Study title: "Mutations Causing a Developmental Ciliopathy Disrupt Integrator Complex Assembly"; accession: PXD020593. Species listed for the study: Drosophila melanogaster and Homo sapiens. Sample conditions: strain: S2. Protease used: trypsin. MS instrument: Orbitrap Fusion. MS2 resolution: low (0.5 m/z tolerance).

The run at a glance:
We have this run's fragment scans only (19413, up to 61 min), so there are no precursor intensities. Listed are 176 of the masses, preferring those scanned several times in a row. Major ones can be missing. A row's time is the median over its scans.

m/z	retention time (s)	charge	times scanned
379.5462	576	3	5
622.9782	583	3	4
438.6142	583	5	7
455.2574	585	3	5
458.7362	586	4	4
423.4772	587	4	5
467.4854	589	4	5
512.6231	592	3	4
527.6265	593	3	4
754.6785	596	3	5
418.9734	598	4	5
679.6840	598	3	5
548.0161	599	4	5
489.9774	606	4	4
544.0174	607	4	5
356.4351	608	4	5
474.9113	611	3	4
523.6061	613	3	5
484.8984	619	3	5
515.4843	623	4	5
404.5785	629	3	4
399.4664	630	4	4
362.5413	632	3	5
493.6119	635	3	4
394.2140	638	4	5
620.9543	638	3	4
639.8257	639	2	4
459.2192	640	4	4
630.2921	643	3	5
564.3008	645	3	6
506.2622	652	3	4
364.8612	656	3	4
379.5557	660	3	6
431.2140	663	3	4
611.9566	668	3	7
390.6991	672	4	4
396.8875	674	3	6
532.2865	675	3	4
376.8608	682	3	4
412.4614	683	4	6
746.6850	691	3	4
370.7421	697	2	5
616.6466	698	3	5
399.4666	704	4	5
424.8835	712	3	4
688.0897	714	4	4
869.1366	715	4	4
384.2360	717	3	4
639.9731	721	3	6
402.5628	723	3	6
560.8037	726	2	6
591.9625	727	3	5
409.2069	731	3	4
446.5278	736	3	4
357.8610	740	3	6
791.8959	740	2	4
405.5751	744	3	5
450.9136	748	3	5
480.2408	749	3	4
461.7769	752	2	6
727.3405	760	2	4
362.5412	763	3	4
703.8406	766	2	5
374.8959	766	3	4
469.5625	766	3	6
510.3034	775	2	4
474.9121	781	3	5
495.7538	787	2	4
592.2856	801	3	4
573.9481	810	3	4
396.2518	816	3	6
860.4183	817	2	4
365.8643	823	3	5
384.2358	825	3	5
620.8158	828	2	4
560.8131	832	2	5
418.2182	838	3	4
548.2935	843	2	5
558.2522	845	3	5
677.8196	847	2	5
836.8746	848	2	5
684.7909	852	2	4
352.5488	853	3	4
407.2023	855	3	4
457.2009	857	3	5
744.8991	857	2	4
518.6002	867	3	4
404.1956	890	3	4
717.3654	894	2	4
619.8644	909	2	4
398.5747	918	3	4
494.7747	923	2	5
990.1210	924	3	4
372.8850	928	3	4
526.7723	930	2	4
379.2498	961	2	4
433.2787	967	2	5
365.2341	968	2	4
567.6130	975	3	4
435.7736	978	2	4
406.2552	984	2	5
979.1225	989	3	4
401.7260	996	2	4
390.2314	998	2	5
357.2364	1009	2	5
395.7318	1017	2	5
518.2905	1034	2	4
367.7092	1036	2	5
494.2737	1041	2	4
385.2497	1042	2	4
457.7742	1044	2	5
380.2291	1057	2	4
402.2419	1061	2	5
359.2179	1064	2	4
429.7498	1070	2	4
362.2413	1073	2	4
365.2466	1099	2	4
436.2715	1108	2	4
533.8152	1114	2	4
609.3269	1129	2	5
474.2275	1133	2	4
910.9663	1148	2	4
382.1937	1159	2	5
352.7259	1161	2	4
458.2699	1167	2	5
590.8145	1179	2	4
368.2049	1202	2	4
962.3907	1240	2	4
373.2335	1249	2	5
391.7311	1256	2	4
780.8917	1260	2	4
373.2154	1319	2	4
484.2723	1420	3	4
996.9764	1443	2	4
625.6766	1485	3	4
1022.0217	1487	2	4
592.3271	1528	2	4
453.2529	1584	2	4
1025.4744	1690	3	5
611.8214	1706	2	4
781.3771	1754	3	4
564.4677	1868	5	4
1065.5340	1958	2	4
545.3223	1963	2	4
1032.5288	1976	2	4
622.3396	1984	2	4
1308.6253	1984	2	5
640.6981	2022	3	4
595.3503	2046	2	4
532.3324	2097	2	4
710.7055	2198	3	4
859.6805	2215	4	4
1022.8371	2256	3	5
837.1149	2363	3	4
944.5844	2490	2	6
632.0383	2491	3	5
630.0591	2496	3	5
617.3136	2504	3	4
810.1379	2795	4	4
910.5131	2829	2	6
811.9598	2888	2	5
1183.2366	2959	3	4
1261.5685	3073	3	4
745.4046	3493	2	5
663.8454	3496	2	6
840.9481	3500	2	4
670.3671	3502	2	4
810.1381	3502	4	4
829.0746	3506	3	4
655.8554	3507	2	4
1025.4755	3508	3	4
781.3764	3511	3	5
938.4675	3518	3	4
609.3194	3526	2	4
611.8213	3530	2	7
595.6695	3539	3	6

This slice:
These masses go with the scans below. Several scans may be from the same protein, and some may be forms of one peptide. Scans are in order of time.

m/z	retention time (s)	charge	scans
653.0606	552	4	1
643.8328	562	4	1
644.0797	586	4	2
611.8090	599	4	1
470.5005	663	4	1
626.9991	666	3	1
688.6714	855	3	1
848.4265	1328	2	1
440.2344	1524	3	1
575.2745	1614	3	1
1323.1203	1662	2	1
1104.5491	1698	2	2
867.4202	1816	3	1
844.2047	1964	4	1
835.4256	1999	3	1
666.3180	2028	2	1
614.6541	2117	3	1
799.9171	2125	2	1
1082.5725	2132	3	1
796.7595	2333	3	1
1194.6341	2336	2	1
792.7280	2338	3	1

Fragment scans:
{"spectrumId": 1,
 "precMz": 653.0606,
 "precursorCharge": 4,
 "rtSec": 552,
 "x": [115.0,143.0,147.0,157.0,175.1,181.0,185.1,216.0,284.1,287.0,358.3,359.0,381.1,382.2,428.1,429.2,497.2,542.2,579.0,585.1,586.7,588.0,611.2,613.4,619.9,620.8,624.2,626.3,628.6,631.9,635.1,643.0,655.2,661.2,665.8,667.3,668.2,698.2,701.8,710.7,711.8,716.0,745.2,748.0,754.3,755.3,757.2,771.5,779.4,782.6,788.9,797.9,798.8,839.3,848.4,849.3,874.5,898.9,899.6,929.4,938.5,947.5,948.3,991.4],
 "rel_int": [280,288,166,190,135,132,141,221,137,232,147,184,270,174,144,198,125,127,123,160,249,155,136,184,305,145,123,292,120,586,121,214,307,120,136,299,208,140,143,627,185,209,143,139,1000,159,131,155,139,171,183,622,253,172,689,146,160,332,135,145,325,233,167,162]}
Interpretation: AASQALSSPTTSSSSSSNTTTHHPHK
How sure: near certain, 99%
From: Checkpoint suppressor 1-like, isoform A (CHES-1-like, Q9W3Q5)
Peak identities: y14^2 (754.3); y16^2 (848.4); y13^2 (710.7); y15^2 (797.9); y18^3 (631.9); y17^2 (898.9); y18-H2O^2 (938.5); y5 (655.2); y12^2 (667.3); b2 (143.0); a2 (115.0); y3 (381.1); y18^2 (947.5); b5 (429.2); y1 (147.0); y19^2 (991.4); b8-H2O (698.2); y2 (284.1); b7-H2O (611.2); b6 (542.2)

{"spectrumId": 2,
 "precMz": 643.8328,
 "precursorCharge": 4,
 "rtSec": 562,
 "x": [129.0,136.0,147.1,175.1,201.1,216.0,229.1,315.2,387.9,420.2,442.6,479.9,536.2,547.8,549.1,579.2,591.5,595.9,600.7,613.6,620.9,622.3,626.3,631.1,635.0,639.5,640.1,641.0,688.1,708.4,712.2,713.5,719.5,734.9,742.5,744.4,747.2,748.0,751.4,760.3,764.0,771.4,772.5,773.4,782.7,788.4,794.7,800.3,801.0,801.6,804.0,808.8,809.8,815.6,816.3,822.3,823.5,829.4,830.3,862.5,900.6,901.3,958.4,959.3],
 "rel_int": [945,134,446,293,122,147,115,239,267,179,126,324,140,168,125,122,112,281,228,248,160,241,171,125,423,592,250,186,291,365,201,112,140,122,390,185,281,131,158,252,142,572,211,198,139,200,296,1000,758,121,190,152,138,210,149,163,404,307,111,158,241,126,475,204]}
Interpretation: KSADKENGVVEEEAKPSTETKPAK
How sure: near certain, 99%
From: Recombination repair protein 1 (Rrp1, P27864)
Peak identities: y1-H2O (129.0); p-H2O^4 (639.5); y9 (958.4); y1 (147.1); b12-H2O^2 or y12-H2O^2 (635.0); y13^2 or b13^2 (708.4); y9^2 (479.9); y17^2 (900.6); y3 (315.2); y23^3 (815.6); y9+i (959.3); y15^2 (822.3); b2 (216.0); y2-NH3 (201.1)

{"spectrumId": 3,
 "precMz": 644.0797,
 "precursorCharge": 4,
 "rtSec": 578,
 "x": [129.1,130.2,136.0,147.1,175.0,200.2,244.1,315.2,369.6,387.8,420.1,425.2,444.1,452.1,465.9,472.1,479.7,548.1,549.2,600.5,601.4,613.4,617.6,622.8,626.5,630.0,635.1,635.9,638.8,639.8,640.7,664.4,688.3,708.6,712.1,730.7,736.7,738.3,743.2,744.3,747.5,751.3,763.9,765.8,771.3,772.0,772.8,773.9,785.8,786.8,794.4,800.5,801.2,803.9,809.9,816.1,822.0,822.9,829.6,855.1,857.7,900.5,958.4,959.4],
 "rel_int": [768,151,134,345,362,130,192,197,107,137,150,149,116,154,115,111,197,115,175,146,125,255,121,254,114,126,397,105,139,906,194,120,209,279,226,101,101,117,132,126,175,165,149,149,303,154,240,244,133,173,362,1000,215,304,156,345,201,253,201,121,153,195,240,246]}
Relative to scan 2, the neutral mass is about 0.99 Da heavier. Shared peaks include scan 2's y1, y3 and y9.
Interpretation: KSADKEN(deam)GVVEEEAKPSTETKPAK
How sure: very likely, 90%
From: Recombination repair protein 1 (Rrp1, P27864)
Peak identities: p-H2O^4 (639.8); y1-H2O (129.1); y1 (147.1); y23^3 (816.1); y13^2 or b13^2 (708.6); y9 (958.4); y14^2 (772.8); y3 (315.2); b17^2 or y17^2 (900.5); y4-H2O (425.2); b7^2 or y7^2 (387.8); y2-H2O (200.2); b9^2 (465.9)

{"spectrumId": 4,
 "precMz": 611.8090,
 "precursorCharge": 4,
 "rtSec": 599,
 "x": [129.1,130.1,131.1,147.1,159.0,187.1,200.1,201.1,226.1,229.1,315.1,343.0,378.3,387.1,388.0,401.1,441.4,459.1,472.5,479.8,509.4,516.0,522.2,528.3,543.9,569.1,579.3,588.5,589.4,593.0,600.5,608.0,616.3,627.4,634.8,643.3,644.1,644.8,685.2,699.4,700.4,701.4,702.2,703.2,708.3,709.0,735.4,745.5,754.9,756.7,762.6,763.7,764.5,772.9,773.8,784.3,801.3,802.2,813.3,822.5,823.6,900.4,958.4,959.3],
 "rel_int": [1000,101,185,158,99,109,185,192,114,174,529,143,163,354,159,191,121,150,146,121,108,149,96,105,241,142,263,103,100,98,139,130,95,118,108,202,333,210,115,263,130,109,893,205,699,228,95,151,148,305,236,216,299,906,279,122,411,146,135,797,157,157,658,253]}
Against scan 2, the neutral mass is about 128.10 Da lighter. Recurring here: scan 2's y1, y3, y9, y9^2 and y15^2.
Interpretation: SADKENGVVEEEAKPSTETKPAK
How sure: near certain, 99%
From: Recombination repair protein 1 (Rrp1, P27864)
Peak identities: y1-H2O (129.1); y14^2 (772.9); b7 (702.2); y15^2 (822.5); y13^2 (708.3); y9 (958.4); y3 (315.1); b8 (801.3); b12^2 or y12^2 (644.1); y11^2 (579.3); y9+i (959.3); y10^2 (543.9); b7+i (703.2); b8^2 (401.1); a2 (131.1); y1 (147.1); b9 or y17^2 (900.4); b8+i (802.2); b8-NH3 (784.3); y9^2 (479.8); b7-NH3 (685.2); b2 (159.0)

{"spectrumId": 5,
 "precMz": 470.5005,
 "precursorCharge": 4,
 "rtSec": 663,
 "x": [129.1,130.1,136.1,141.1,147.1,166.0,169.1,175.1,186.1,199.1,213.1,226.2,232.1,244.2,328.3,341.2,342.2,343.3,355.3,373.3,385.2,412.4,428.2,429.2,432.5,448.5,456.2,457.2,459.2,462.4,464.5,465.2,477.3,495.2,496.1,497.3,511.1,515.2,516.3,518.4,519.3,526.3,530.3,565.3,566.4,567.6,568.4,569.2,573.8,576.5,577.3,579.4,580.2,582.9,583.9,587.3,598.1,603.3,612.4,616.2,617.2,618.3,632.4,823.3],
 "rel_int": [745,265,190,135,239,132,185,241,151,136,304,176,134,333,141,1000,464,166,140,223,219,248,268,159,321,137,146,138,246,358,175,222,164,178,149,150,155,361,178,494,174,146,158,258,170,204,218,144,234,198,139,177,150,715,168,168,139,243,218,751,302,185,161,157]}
Interpretation: AKKEPTPAPDEVTSSPPK
How sure: near certain, 99%
From: Recombination repair protein 1 (Rrp1, P27864)
Peak identities: y3 (341.2); y6 (616.2); y1-H2O (129.1); b11^2 (582.9); b10^2 (518.4); y5 (515.2); y2 (244.2); y6+i (617.2); y4 (428.2); b8^2 (412.4); y1 (147.1); b12^2 (632.4); a5 (526.3); b3 or b6^2 (328.3)

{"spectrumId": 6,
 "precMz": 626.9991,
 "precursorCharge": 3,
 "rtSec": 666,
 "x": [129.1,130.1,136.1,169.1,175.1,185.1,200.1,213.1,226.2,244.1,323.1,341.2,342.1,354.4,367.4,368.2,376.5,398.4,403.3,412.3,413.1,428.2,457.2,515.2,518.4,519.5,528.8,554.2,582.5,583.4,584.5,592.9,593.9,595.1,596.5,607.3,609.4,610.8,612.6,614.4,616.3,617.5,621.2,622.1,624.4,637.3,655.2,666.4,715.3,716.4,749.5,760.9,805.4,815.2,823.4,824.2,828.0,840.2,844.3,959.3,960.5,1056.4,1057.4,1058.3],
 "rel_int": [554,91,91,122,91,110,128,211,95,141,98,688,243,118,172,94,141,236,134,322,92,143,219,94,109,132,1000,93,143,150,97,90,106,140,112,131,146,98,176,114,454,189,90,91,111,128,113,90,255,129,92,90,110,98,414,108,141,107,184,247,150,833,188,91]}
Same neutral mass as scan 5, at another charge and at about the same time. Recurring here: scan 5's b8^2, b10^2, y2, y3, y4, y5 and y6.
Interpretation: AKKEPTPAPDEVTSSPPK
How sure: near certain, 99%
From: Recombination repair protein 1 (Rrp1, P27864)
Peak identities: y10^2 (528.8); y10 (1056.4); y3 (341.2); y1-H2O (129.1); y6 (616.3); b8 (823.4); b8^2 (412.3); y7 (715.3); y9 (959.3); b4 (457.2); y6+i (617.5); y10+i (1057.4); y8 (844.3); y12^2 (612.6); y9+i (960.5); y4 (428.2); y2 (244.1); y7+i (716.4); b6-H2O (637.3); b2 (200.1); b6 (655.2); b8-H2O (805.4); b10^2 (518.4); b8+i (824.2); y3-H2O (323.1); y5 (515.2); b5 (554.2); b15-H2O^2 (760.9); p-H2O^3 (621.2)

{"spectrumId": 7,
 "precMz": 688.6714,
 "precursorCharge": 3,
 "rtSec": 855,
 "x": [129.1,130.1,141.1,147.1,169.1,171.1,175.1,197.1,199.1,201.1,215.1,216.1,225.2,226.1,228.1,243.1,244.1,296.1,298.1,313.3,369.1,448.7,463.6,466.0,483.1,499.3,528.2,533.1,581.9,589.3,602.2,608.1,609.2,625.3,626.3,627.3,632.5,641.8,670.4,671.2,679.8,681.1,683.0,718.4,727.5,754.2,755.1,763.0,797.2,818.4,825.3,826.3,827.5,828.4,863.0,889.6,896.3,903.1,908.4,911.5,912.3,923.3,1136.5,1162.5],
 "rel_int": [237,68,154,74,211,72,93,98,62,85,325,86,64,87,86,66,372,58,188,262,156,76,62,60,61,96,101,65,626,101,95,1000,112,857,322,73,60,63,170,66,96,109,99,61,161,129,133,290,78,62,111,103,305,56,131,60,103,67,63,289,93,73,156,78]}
Interpretation: ELPAEANGGAEEAAEPPKQR
How sure: near certain, 99%
From: Recombination repair protein 1 (Rrp1, P27864)
Peak identities: y18^3 (608.1); y5 (625.3); a2 (215.1); y5+i (626.3); y16^2 (827.5); y15^2 (763.0); y18^2 (911.5); y5^2 (313.3); y13^2 (670.4); y14^2 (727.5); y10-H2O (1136.5); y17^2 (863.0); y7 (825.3); y8 (896.3); y4 (528.2); y1 (175.1); y8^2 (448.7); b2 (243.1); y12^2 (641.8); y16-H2O^2 (818.4); y14-H2O^2 (718.4)

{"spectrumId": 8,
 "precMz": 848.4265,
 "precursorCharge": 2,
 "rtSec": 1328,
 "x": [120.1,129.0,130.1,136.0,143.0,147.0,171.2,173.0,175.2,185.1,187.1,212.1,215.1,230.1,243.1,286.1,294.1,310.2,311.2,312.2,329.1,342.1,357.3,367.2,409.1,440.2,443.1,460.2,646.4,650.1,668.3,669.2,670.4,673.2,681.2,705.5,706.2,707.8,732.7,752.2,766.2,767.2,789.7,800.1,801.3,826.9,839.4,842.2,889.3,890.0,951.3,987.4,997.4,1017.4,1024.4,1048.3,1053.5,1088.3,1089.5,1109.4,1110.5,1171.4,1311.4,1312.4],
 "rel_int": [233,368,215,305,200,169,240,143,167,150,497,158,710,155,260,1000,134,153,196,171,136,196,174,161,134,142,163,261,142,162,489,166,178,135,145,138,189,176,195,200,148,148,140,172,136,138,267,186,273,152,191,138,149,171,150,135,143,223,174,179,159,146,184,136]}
Interpretation: TLAVN(deam)SGYDAQDTIVK
How sure: toss-up, 55%
Other contenders: TLAVNSGYDAQ(deam)DTIVK (long shot, 30%)
From: Chaperonin containing TCP1 subunit 6 (CCT6, Q9VXQ5)
Peak identities under the best match: b3 (286.1); b2 (215.1); a2 (187.1); y1-H2O (129.0); Y immonium (136.0); y8 (889.3); p-H2O^2 (839.4); y4 (460.2); y3-NH3 (342.1); y12 (1311.4); y10 (1109.4); a4 (357.3); y1 (147.0); y4-NH3 (443.1); b4-H2O (367.2); y10+i (1110.5); y12+i (1312.4)

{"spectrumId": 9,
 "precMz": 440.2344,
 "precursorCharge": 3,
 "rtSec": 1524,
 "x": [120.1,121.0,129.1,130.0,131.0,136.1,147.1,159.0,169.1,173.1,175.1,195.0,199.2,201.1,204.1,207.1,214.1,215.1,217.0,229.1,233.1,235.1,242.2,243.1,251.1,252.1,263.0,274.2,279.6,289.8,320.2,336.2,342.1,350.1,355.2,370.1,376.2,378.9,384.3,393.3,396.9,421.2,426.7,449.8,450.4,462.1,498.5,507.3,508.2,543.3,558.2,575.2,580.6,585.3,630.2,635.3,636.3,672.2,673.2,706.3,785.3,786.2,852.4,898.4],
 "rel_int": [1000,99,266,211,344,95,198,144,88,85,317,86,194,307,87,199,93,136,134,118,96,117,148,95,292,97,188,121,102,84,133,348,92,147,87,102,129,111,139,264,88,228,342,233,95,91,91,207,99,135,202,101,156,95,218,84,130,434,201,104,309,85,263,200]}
Interpretation: ASFDIINHFVR
How sure: near certain, 99%
From: LD47550p (Dmel\CG1671, Q7JQT9)
Peak identities: F immonium (120.1); y5 (672.2); a2 (131.0); y1 (175.1); y6 (785.3); y6^2 (393.3); b8^2 or y7^2 (449.8); y3 or b4 (421.2); y8^2 (507.3); y4 (558.2); y5+i (673.2); y7 or b8 (898.4); b2 (159.0); y2 (274.2); y6+i (786.2)

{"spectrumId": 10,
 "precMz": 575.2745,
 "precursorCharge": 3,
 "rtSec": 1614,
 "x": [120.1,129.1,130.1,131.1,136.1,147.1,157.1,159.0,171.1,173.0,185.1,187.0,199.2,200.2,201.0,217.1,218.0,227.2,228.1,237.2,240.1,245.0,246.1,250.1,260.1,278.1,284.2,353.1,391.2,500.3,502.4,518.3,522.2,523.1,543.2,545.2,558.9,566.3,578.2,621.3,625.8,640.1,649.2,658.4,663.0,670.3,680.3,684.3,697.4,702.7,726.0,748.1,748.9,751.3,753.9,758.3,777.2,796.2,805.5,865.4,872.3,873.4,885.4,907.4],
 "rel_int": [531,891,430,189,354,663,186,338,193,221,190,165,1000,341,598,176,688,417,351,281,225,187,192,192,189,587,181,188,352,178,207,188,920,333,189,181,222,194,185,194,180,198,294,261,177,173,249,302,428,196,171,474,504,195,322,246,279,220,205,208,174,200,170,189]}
Interpretation: GC(cam)INYLMNHVPFMK
How sure: near certain, 99%
From: J domain-containing protein CG6693 (CG6693, Q9VGR7)
Peak identities: y4 (522.2); y1-H2O (129.1); b2 (218.0); y1 (147.1); y2 (278.1); F immonium (120.1); y11^2 (697.4); Y immonium (136.1); y4+i (523.1); y12^2 (753.9); y6 (758.3); y9^2 (558.9); y8^2 (502.4); y5 (621.3); b9-H2O^2 (543.2); y2-H2O (260.1); y7 (872.3)

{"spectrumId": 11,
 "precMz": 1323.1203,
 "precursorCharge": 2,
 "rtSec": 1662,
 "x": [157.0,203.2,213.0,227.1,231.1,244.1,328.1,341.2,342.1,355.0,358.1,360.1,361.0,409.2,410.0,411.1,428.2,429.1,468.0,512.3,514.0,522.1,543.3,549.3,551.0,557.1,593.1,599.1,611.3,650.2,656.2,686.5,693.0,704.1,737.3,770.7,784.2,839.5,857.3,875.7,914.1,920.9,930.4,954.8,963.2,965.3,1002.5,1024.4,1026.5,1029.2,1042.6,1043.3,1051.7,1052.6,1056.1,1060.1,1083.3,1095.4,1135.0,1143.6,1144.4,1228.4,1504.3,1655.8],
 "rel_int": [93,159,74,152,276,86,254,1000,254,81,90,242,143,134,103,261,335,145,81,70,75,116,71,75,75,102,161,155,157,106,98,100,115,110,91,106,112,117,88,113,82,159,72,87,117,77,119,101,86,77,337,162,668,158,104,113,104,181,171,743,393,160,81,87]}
Interpretation: MVEPSPETVGDFQSVQEEVESPPK
How sure: near certain, 99%
From: Recombination repair protein 1 (Rrp1, P27864)
Peak identities: y3 (341.2); y21^2 (1143.6); y19^2 (1051.7); y9 (1042.6); y4 (428.2); b2 (231.1); b3 (360.1); a2 (203.2); y2-NH3 (227.1); y5 (557.1); y9-H2O (1024.4); y6 (656.2); y2 (244.1); b2-H2O (213.0)

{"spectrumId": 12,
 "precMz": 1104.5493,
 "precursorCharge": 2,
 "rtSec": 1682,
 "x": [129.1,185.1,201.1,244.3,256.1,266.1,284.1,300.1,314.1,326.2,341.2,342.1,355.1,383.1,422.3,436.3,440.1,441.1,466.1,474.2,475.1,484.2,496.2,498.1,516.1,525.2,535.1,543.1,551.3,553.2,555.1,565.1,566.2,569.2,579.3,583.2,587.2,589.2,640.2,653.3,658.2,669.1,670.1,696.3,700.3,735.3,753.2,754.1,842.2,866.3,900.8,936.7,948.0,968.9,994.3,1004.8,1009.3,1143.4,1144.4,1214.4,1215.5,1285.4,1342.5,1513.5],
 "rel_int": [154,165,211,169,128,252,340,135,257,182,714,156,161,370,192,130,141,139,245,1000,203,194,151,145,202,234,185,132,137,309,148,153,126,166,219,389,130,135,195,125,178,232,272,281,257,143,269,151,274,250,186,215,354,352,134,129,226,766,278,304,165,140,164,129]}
Interpretation: LADSEIAAALDEPEVDEVPPK
How sure: near certain, 99%
From: Recombination repair protein 1 (Rrp1, P27864)
Peak identities: y3 (341.2); b9 (842.2); b8-H2O (753.2); b7 (700.3); y9 (1009.3); b5 (516.1); y4-H2O (422.3); y2 (244.3); y5 (569.2); b2 (185.1); y1-H2O (129.1); b8-H2O+i (754.1); b5-H2O (498.1); y4 (440.1); y5-H2O (551.3); b3 (300.1)

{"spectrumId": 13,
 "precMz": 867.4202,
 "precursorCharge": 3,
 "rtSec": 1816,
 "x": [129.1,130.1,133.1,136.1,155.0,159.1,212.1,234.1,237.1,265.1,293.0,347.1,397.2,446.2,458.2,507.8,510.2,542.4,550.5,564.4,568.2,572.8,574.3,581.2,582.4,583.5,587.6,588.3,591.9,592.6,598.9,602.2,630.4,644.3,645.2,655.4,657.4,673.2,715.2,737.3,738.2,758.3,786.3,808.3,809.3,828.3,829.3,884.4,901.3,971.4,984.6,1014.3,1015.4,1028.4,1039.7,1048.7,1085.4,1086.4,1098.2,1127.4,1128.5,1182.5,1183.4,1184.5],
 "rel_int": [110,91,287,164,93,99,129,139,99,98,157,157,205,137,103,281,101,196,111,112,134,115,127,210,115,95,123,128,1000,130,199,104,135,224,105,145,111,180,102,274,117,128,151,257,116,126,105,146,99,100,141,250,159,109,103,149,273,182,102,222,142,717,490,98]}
Interpretation: LPGYHPYWLC(cam)MPGGYAGVAIYSK
How sure: near certain, 99%
From: Recombination repair protein 1 (Rrp1, P27864)
Peak identities: y12^2 (591.9); y12 (1182.5); y12+i (1183.4); b8^2 (507.8); y7 (737.3); y11 or y19^2 (1085.4); y8 (808.3); b8 (1014.3); b10^2 (644.3); b9 (1127.4); y5 (581.2); y3 (397.2); Y immonium (136.1); b8+i (1015.4); b9+i (1128.5); y2 (234.1); b5 (568.2); b12^2 (758.3); b7 (828.3); y7+i (738.2); y8+i (809.3); b9^2 (564.4); y13^2 (657.4); y10 (1028.4); y4 (510.2); y9 (971.4); W immonium (159.1)

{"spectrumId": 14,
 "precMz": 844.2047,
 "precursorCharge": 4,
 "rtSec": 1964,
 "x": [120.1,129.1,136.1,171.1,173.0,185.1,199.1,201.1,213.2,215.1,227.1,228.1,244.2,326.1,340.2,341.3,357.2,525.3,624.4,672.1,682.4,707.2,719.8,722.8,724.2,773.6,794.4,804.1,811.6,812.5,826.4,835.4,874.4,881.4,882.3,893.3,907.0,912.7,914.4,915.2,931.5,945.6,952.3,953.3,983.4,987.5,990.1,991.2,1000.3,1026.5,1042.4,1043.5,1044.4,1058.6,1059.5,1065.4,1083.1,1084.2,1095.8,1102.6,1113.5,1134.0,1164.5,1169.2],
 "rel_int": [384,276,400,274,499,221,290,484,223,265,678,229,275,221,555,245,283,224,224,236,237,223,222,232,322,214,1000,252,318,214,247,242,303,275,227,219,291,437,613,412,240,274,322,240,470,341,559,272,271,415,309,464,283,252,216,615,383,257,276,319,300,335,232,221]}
Interpretation: LSPELVGLDLATGEPMKPVDLGVYDNYIVKK
How sure: very likely, 90%
From: Chaperonin containing TCP1 subunit 6 (CCT6, Q9VXQ5)
Peak identities: y17^2 (990.1); a2 (173.0); b2 (201.1); y27^3 (983.4); y25^3 (912.7); y28^3 (1026.5); Y immonium (136.1); y19^2 (1083.1); y20^2 (1134.0); y8 (1042.4); y3-NH3 (357.2); y1-H2O (129.1); y4^2 (244.2); y26^3 (945.6); y21^2 (1169.2)

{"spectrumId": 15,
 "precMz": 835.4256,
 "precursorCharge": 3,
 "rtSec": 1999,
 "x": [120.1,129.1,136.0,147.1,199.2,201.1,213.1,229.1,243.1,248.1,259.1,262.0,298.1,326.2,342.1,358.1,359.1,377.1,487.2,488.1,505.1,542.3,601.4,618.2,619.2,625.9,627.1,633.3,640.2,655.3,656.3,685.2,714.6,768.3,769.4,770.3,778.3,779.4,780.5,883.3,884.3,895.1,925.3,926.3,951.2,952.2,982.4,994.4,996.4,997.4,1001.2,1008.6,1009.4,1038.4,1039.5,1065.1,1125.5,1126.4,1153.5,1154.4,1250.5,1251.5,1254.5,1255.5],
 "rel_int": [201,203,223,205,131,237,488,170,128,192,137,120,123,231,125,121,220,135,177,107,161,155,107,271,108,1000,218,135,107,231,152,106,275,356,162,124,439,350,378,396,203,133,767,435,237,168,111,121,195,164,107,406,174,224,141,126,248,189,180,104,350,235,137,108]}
Interpretation: KDGLQLIDLEEPDIFC(cam)LQETK
How sure: near certain, 99%
From: Recombination repair protein 1 (Rrp1, P27864)
Peak identities: y10^2 (625.9); y7 (925.3); y6 (778.3); y7+i (926.3); b8 (883.3); b7 (768.3); y10 (1250.5); y5 (618.2); b10 (1125.5); y10+i (1251.5); b6 (655.3); y8 (1038.4); y3-H2O (359.1); y1 (147.1); b8+i (884.3); F immonium (120.1); b9 (996.4); y2 (248.1); b10+i (1126.4); y9 (1153.5); b7+i (769.4); y4 (505.1); b5 (542.3); y8+i (1039.5); b11 (1254.5); y3 (377.1); y16^2 (982.4); y5+i (619.2); b11+i (1255.5); y9+i (1154.4)

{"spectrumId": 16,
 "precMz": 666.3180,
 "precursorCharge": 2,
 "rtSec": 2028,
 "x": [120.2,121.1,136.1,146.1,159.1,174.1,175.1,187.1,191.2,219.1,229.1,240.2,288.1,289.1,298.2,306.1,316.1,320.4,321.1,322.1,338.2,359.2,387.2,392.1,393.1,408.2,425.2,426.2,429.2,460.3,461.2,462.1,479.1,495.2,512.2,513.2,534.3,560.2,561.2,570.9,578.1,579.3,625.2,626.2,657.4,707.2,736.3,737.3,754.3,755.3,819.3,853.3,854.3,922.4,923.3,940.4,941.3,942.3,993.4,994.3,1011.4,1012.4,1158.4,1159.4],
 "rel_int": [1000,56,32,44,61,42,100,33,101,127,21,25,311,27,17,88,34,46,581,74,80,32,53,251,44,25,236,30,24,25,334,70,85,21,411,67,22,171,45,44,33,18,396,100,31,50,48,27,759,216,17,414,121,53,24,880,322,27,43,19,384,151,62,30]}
Interpretation: (ac)-MFASVELSSYR
How sure: near certain, 99%
From: Nuclear cap-binding protein subunit 2 (Cbp20, Q9V3L6)
Peak identities: F immonium (120.2); y8 (940.4); y6 (754.3); b2 (321.1); y7 (853.3); y4 (512.2); y5 (625.2); y9 (1011.4); b4-H2O (461.2); y8+i (941.3); b3 (392.1); y3 (425.2); y6+i (755.3); b5-H2O (560.2); y9+i (1012.4); y7+i (854.3); y1 (175.1); y5+i (626.2); b4 (479.1); y2 (338.2); b4-H2O+i (462.1); y4+i (513.2); y8-H2O (922.4); b6 (707.2); y6-H2O (736.3); a1 (146.1); b3+i (393.1); y9-H2O (993.4); b1 (174.1); b5 (578.1); Y immonium (136.1); p-H2O^2 (657.4); y3+i (426.2); y3-NH3 (408.2); y4-NH3 (495.2)

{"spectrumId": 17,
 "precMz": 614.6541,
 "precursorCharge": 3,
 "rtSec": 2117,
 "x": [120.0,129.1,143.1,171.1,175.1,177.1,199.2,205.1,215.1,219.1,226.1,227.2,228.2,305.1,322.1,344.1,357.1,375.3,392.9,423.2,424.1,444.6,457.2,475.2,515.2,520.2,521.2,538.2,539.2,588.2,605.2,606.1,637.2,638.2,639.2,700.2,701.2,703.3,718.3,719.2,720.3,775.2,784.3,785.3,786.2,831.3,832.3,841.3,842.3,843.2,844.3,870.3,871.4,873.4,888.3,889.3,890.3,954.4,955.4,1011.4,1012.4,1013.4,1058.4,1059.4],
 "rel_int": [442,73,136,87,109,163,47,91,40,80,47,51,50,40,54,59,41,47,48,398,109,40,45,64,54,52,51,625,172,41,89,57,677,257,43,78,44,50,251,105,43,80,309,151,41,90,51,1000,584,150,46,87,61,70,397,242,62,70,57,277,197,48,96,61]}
Interpretation: DKMTELLGLGFVDTFR
How sure: near certain, 99%
From: Recombination repair protein 1 (Rrp1, P27864)
Peak identities: y7 (841.3); y5 (637.2); y4 (538.2); y7+i (842.3); F immonium (120.0); y3 (423.2); b8 (888.3); y6 (784.3); y9 (1011.4); y5+i (638.2); b6 (718.3); b8+i (889.3); y9+i (1012.4); y4+i (539.2); y6+i (785.3); y3+i (424.1); y1 (175.1); b6+i (719.2); b10 (1058.4); b7 (831.3); b5 (605.2); b8-H2O (870.3); b6-H2O (700.2); y8 (954.4); b10+i (1059.4); y2 (322.1); y4-H2O (520.2); b7+i (832.3); b2-H2O (226.1); b5-NH3 (588.2); b3-H2O (357.1); y2-NH3 (305.1); b8^2 (444.6)

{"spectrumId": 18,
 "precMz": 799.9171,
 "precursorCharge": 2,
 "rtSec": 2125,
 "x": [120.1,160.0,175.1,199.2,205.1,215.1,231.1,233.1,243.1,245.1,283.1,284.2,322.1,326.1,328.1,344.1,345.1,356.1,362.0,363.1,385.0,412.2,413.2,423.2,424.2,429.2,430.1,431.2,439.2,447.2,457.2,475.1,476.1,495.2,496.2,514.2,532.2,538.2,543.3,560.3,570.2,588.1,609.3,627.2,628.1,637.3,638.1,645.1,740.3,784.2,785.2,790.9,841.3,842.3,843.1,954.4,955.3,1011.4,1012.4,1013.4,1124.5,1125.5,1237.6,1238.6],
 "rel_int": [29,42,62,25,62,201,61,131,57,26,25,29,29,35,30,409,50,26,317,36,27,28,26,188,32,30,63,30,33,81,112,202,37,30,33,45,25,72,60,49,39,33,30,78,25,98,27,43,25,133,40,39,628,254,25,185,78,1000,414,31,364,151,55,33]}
Compared with scan 17, the neutral mass is about 243.12 Da lighter. Recurring here: scan 17's y2, y3, y4, y5, y6, y7, y8 and y9. Shifted by that mass: that scan's b5 to 362.0 (b3 here), b6 to 475.1 (b4 here), b7 to 588.1 (b5 here), b8 to 645.1 (b6 here).
Interpretation: MTELLGLGFVDTFR
How sure: near certain, 99%
From: Recombination repair protein 1 (Rrp1, P27864)
Peak identities: y9 (1011.4); y7 (841.3); y9+i (1012.4); b3-H2O (344.1); y10 (1124.5); b3 (362.0); y7+i (842.3); b4 (475.1); b2-H2O (215.1); y3 (423.2); y8 (954.4); y10+i (1125.5); y6 (784.2); b2 (233.1); b4-H2O (457.2); y5 (637.3); a4 (447.2); b6-H2O (627.2); y8+i (955.3); y4 (538.2); y1 (175.1); a2 (205.1); y11 (1237.6); a5 (560.3); b6 (645.1); y6+i (785.2); p-H2O^2 (790.9); b5-H2O (570.2); b4+i (476.1); b3+i (363.1); b5 (588.1); y11+i (1238.6); y3+i (424.2); y2 (322.1); F immonium (120.1); y5+i (638.1); b6-H2O+i (628.1); b7-H2O (740.3)

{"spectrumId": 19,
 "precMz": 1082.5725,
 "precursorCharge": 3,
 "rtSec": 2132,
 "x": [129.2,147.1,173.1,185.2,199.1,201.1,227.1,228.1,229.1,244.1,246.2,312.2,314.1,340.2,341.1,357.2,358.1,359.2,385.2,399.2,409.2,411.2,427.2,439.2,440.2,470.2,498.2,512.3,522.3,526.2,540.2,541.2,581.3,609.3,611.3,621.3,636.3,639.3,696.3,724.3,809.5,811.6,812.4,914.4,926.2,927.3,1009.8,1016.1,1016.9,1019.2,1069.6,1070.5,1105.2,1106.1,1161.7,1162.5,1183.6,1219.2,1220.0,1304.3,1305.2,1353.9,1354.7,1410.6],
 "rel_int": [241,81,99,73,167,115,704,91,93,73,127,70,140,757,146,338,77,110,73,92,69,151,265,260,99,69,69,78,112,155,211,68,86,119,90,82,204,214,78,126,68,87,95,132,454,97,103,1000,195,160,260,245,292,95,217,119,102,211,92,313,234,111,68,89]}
Compared with scan 14, this peptide measures about 128.09 Da lighter. Recurring here: scan 14's b2. Moved by the same mass, divided by the ion's charge: that scan's y8 to 914.4 (y7 here), y17^2 to 926.2 (y16^2 here), y19^2 to 1019.2 (y18^2 here), y20^2 to 1069.6 (y19^2 here), y21^2 to 1105.2 (y20^2 here).
Interpretation: LSPELVGLDLATGEPMKPVDLGVYDNYIVK
How sure: near certain, 99%
From: Chaperonin containing TCP1 subunit 6 (CCT6, Q9VXQ5)
Peak identities: y28^3 (1016.1); y16^2 (926.2); y24^2 (1304.3); y20^2 (1105.2); b4 (427.2); y19^2 (1069.6); y9 (1070.5); y1-H2O (129.2); y21^2 (1161.7); b6 (639.3); b5 (540.2); y22^2 (1219.2); y5 (636.3); y18^2 (1019.2); y7 (914.4); y2 (246.2); b2 (201.1); y4 (522.3); y25^2 or b26-H2O^2 (1353.9); y3 (359.2); y10 (1183.6); a2 (173.1); b16^2 (812.4); y2-NH3 (229.1); a4 (399.2); y26^2 (1410.6); b6-H2O (621.3); y1 (147.1); b7 (696.3); a5 (512.3); b4-H2O (409.2); b5+i (541.2); b8 (809.5)

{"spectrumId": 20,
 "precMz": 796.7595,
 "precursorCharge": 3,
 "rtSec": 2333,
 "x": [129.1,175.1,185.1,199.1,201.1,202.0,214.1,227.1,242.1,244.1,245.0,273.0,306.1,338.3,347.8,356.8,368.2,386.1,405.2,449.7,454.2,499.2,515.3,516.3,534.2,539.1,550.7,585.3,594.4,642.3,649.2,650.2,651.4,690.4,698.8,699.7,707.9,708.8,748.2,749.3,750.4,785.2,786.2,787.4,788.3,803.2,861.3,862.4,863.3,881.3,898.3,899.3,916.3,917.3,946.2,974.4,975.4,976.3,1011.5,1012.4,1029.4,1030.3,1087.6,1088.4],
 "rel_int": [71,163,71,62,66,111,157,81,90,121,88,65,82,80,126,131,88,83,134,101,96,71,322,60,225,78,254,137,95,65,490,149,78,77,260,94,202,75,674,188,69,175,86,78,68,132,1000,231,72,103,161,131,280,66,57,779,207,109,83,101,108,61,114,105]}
Interpretation: QILNSC(cam)SIIASNLLLVDEVMR
How sure: near certain, 99%
From: Chaperonin containing TCP1 subunit 6 (CCT6, Q9VXQ5)
Peak identities: y7 (861.3); y8 (974.4); y6 (748.2); y5 (649.2); b9^2 (515.3); b8 (916.3); b13-H2O^2 (698.8); b10^2 (550.7); y7+i (862.4); y4 (534.2); y8+i (975.4); b13^2 (707.9); y6+i (749.3); y1 (175.1); b8-H2O (898.3); a2 (214.1); y5+i (650.2); b11-H2O^2 (585.3); y3 (405.2); b7 (803.2); y9 (1087.6); b9 (1029.4); b9-NH3 (1012.4); b11^2 (594.4); b2 (242.1); b9-H2O (1011.5); y2 (306.1); b5-NH3 (539.1); b8+i (917.3); b12-H2O^2 (642.3); b9+i (1030.3)

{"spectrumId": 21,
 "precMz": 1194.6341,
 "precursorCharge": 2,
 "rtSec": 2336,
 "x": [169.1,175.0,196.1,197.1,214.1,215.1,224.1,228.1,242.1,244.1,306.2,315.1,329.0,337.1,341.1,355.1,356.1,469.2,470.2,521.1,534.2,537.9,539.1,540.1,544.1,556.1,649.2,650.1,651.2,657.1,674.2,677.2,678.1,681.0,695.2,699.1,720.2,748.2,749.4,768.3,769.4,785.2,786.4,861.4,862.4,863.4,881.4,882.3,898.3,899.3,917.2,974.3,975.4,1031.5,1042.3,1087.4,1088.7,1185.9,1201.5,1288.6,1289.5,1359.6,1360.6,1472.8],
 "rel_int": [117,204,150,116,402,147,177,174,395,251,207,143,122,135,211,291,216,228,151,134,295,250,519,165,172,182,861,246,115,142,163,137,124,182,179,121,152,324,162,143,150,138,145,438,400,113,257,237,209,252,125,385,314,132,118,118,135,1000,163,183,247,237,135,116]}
The same neutral mass as scan 20, at another charge and at about the same time. Shared peaks include scan 20's y1, y2, y4, y5, y6, y7, y8 and y9.
Interpretation: QILNSC(cam)SIIASNLLLVDEVMR
How sure: near certain, 99%
From: Chaperonin containing TCP1 subunit 6 (CCT6, Q9VXQ5)
Peak identities: p-H2O^2 (1185.9); y5 (649.2); b5-NH3 (539.1); y7 (861.4); a2 (214.1); b2 (242.1); y8 (974.3); y6 (748.2); y4 (534.2); b3 (355.1); b8-NH3 (899.3); y5+i (650.1); y12 (1359.6); b4 (469.2); b8-H2O (898.3); y2 (306.2); y1 (175.0); y11 (1288.6); b5 (556.1); b2-H2O (224.1); b5-NH3+i (540.1); y10 (1201.5); b7-NH3 (786.4); b7-H2O (785.2); b3-H2O (337.1); y12+i (1360.6); y16^2 (917.2); b6-NH3 (699.1); y9 (1087.4); y13 (1472.8)

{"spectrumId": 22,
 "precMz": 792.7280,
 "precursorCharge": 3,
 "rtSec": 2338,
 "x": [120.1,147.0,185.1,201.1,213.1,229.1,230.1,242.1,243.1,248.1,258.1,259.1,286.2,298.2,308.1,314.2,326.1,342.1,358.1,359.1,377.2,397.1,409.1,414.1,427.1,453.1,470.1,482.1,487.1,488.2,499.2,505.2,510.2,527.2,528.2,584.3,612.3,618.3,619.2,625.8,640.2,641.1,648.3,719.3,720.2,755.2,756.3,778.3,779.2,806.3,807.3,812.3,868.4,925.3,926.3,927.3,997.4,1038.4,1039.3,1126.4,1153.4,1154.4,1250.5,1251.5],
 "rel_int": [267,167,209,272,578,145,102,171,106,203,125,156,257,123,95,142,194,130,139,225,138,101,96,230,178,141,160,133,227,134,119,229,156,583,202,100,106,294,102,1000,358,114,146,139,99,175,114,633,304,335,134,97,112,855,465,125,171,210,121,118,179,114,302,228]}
Compared with scan 15, this peptide measures about 128.09 Da lighter. Recurring here: scan 15's y4, y5, y6, y7, y8, y9, y10 and y10^2. Shifted by that mass: scan 15's b5 to 414.1 (b4 here), b6 to 527.2 (b5 here), b7 to 640.2 (b6 here), b9 to 868.4 (b8 here), b10 to 997.4 (b9 here).
Interpretation: DGLQLIDLEEPDIFC(cam)LQETK
How sure: near certain, 99%
From: Recombination repair protein 1 (Rrp1, P27864)
Peak identities: y10^2 (625.8); y7 (925.3); y6 (778.3); b5 (527.2); y7+i (926.3); b6 (640.2); y6+i (779.2); y10 (1250.5); y5 (618.3); F immonium (120.1); b3 (286.2); b4 (414.1); y4 (505.2); y10+i (1251.5); y4-H2O (487.1); y3-H2O (359.1); y8 (1038.4); y2 (248.1); b5+i (528.2); y9 (1153.4); b7 or y12^2 (755.2); b9 (997.4); y1 (147.0); b5-NH3 (510.2); y3 (377.2); a3 (258.1); y8+i (1039.3); a5 or b9^2 (499.2); b10 (1126.4); y9+i (1154.4); b6+i (641.1); b8 (868.4); b11^2 or a6 (612.3); y5+i (619.2); b4-NH3 (397.1)

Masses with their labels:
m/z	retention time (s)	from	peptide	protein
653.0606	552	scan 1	AASQALSSPTTSSSSSSNTTTHHPHK	CHES-1-like
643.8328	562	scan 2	KSADKENGVVEEEAKPSTETKPAK	Rrp1
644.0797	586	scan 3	KSADKEN(deam)GVVEEEAKPSTETKPAK	Rrp1
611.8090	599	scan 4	SADKENGVVEEEAKPSTETKPAK	Rrp1
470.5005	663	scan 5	AKKEPTPAPDEVTSSPPK	Rrp1
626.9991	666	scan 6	AKKEPTPAPDEVTSSPPK	Rrp1
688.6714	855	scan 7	ELPAEANGGAEEAAEPPKQR	Rrp1
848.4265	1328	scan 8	TLAVN(deam)SGYDAQDTIVK (site uncertain)	CCT6
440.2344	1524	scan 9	ASFDIINHFVR	LD47550p (Q7JQT9)
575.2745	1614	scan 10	GC(cam)INYLMNHVPFMK	CG6693
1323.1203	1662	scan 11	MVEPSPETVGDFQSVQEEVESPPK	Rrp1
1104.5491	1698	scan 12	LADSEIAAALDEPEVDEVPPK	Rrp1
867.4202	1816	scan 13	LPGYHPYWLC(cam)MPGGYAGVAIYSK	Rrp1
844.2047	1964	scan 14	LSPELVGLDLATGEPMKPVDLGVYDNYIVKK	CCT6
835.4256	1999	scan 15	KDGLQLIDLEEPDIFC(cam)LQETK	Rrp1
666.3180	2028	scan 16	(ac)-MFASVELSSYR	Cbp20
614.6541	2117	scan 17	DKMTELLGLGFVDTFR	Rrp1
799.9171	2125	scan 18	MTELLGLGFVDTFR	Rrp1
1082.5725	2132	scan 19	LSPELVGLDLATGEPMKPVDLGVYDNYIVK	CCT6
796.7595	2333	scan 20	QILNSC(cam)SIIASNLLLVDEVMR	CCT6
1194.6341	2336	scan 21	QILNSC(cam)SIIASNLLLVDEVMR	CCT6
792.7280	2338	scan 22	DGLQLIDLEEPDIFC(cam)LQETK	Rrp1

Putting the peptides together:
- Scans 2, 3, 4, 5, 6, 7, 11, 12, 13, 15, 17, 18 and 22: 11 peptides of Recombination repair protein 1 (Rrp1, P27864). These scans cover residues 128-145, 165-184, 223-243, 254-277, 326-349, 443-463, 476-498 and 600-615 of its 679 residues.
- Scans 8, 14, 19, 20 and 21: 4 peptides of Chaperonin containing TCP1 subunit 6 (CCT6, Q9VXQ5). These scans cover residues 452-467 and 474-525 of its 533 residues.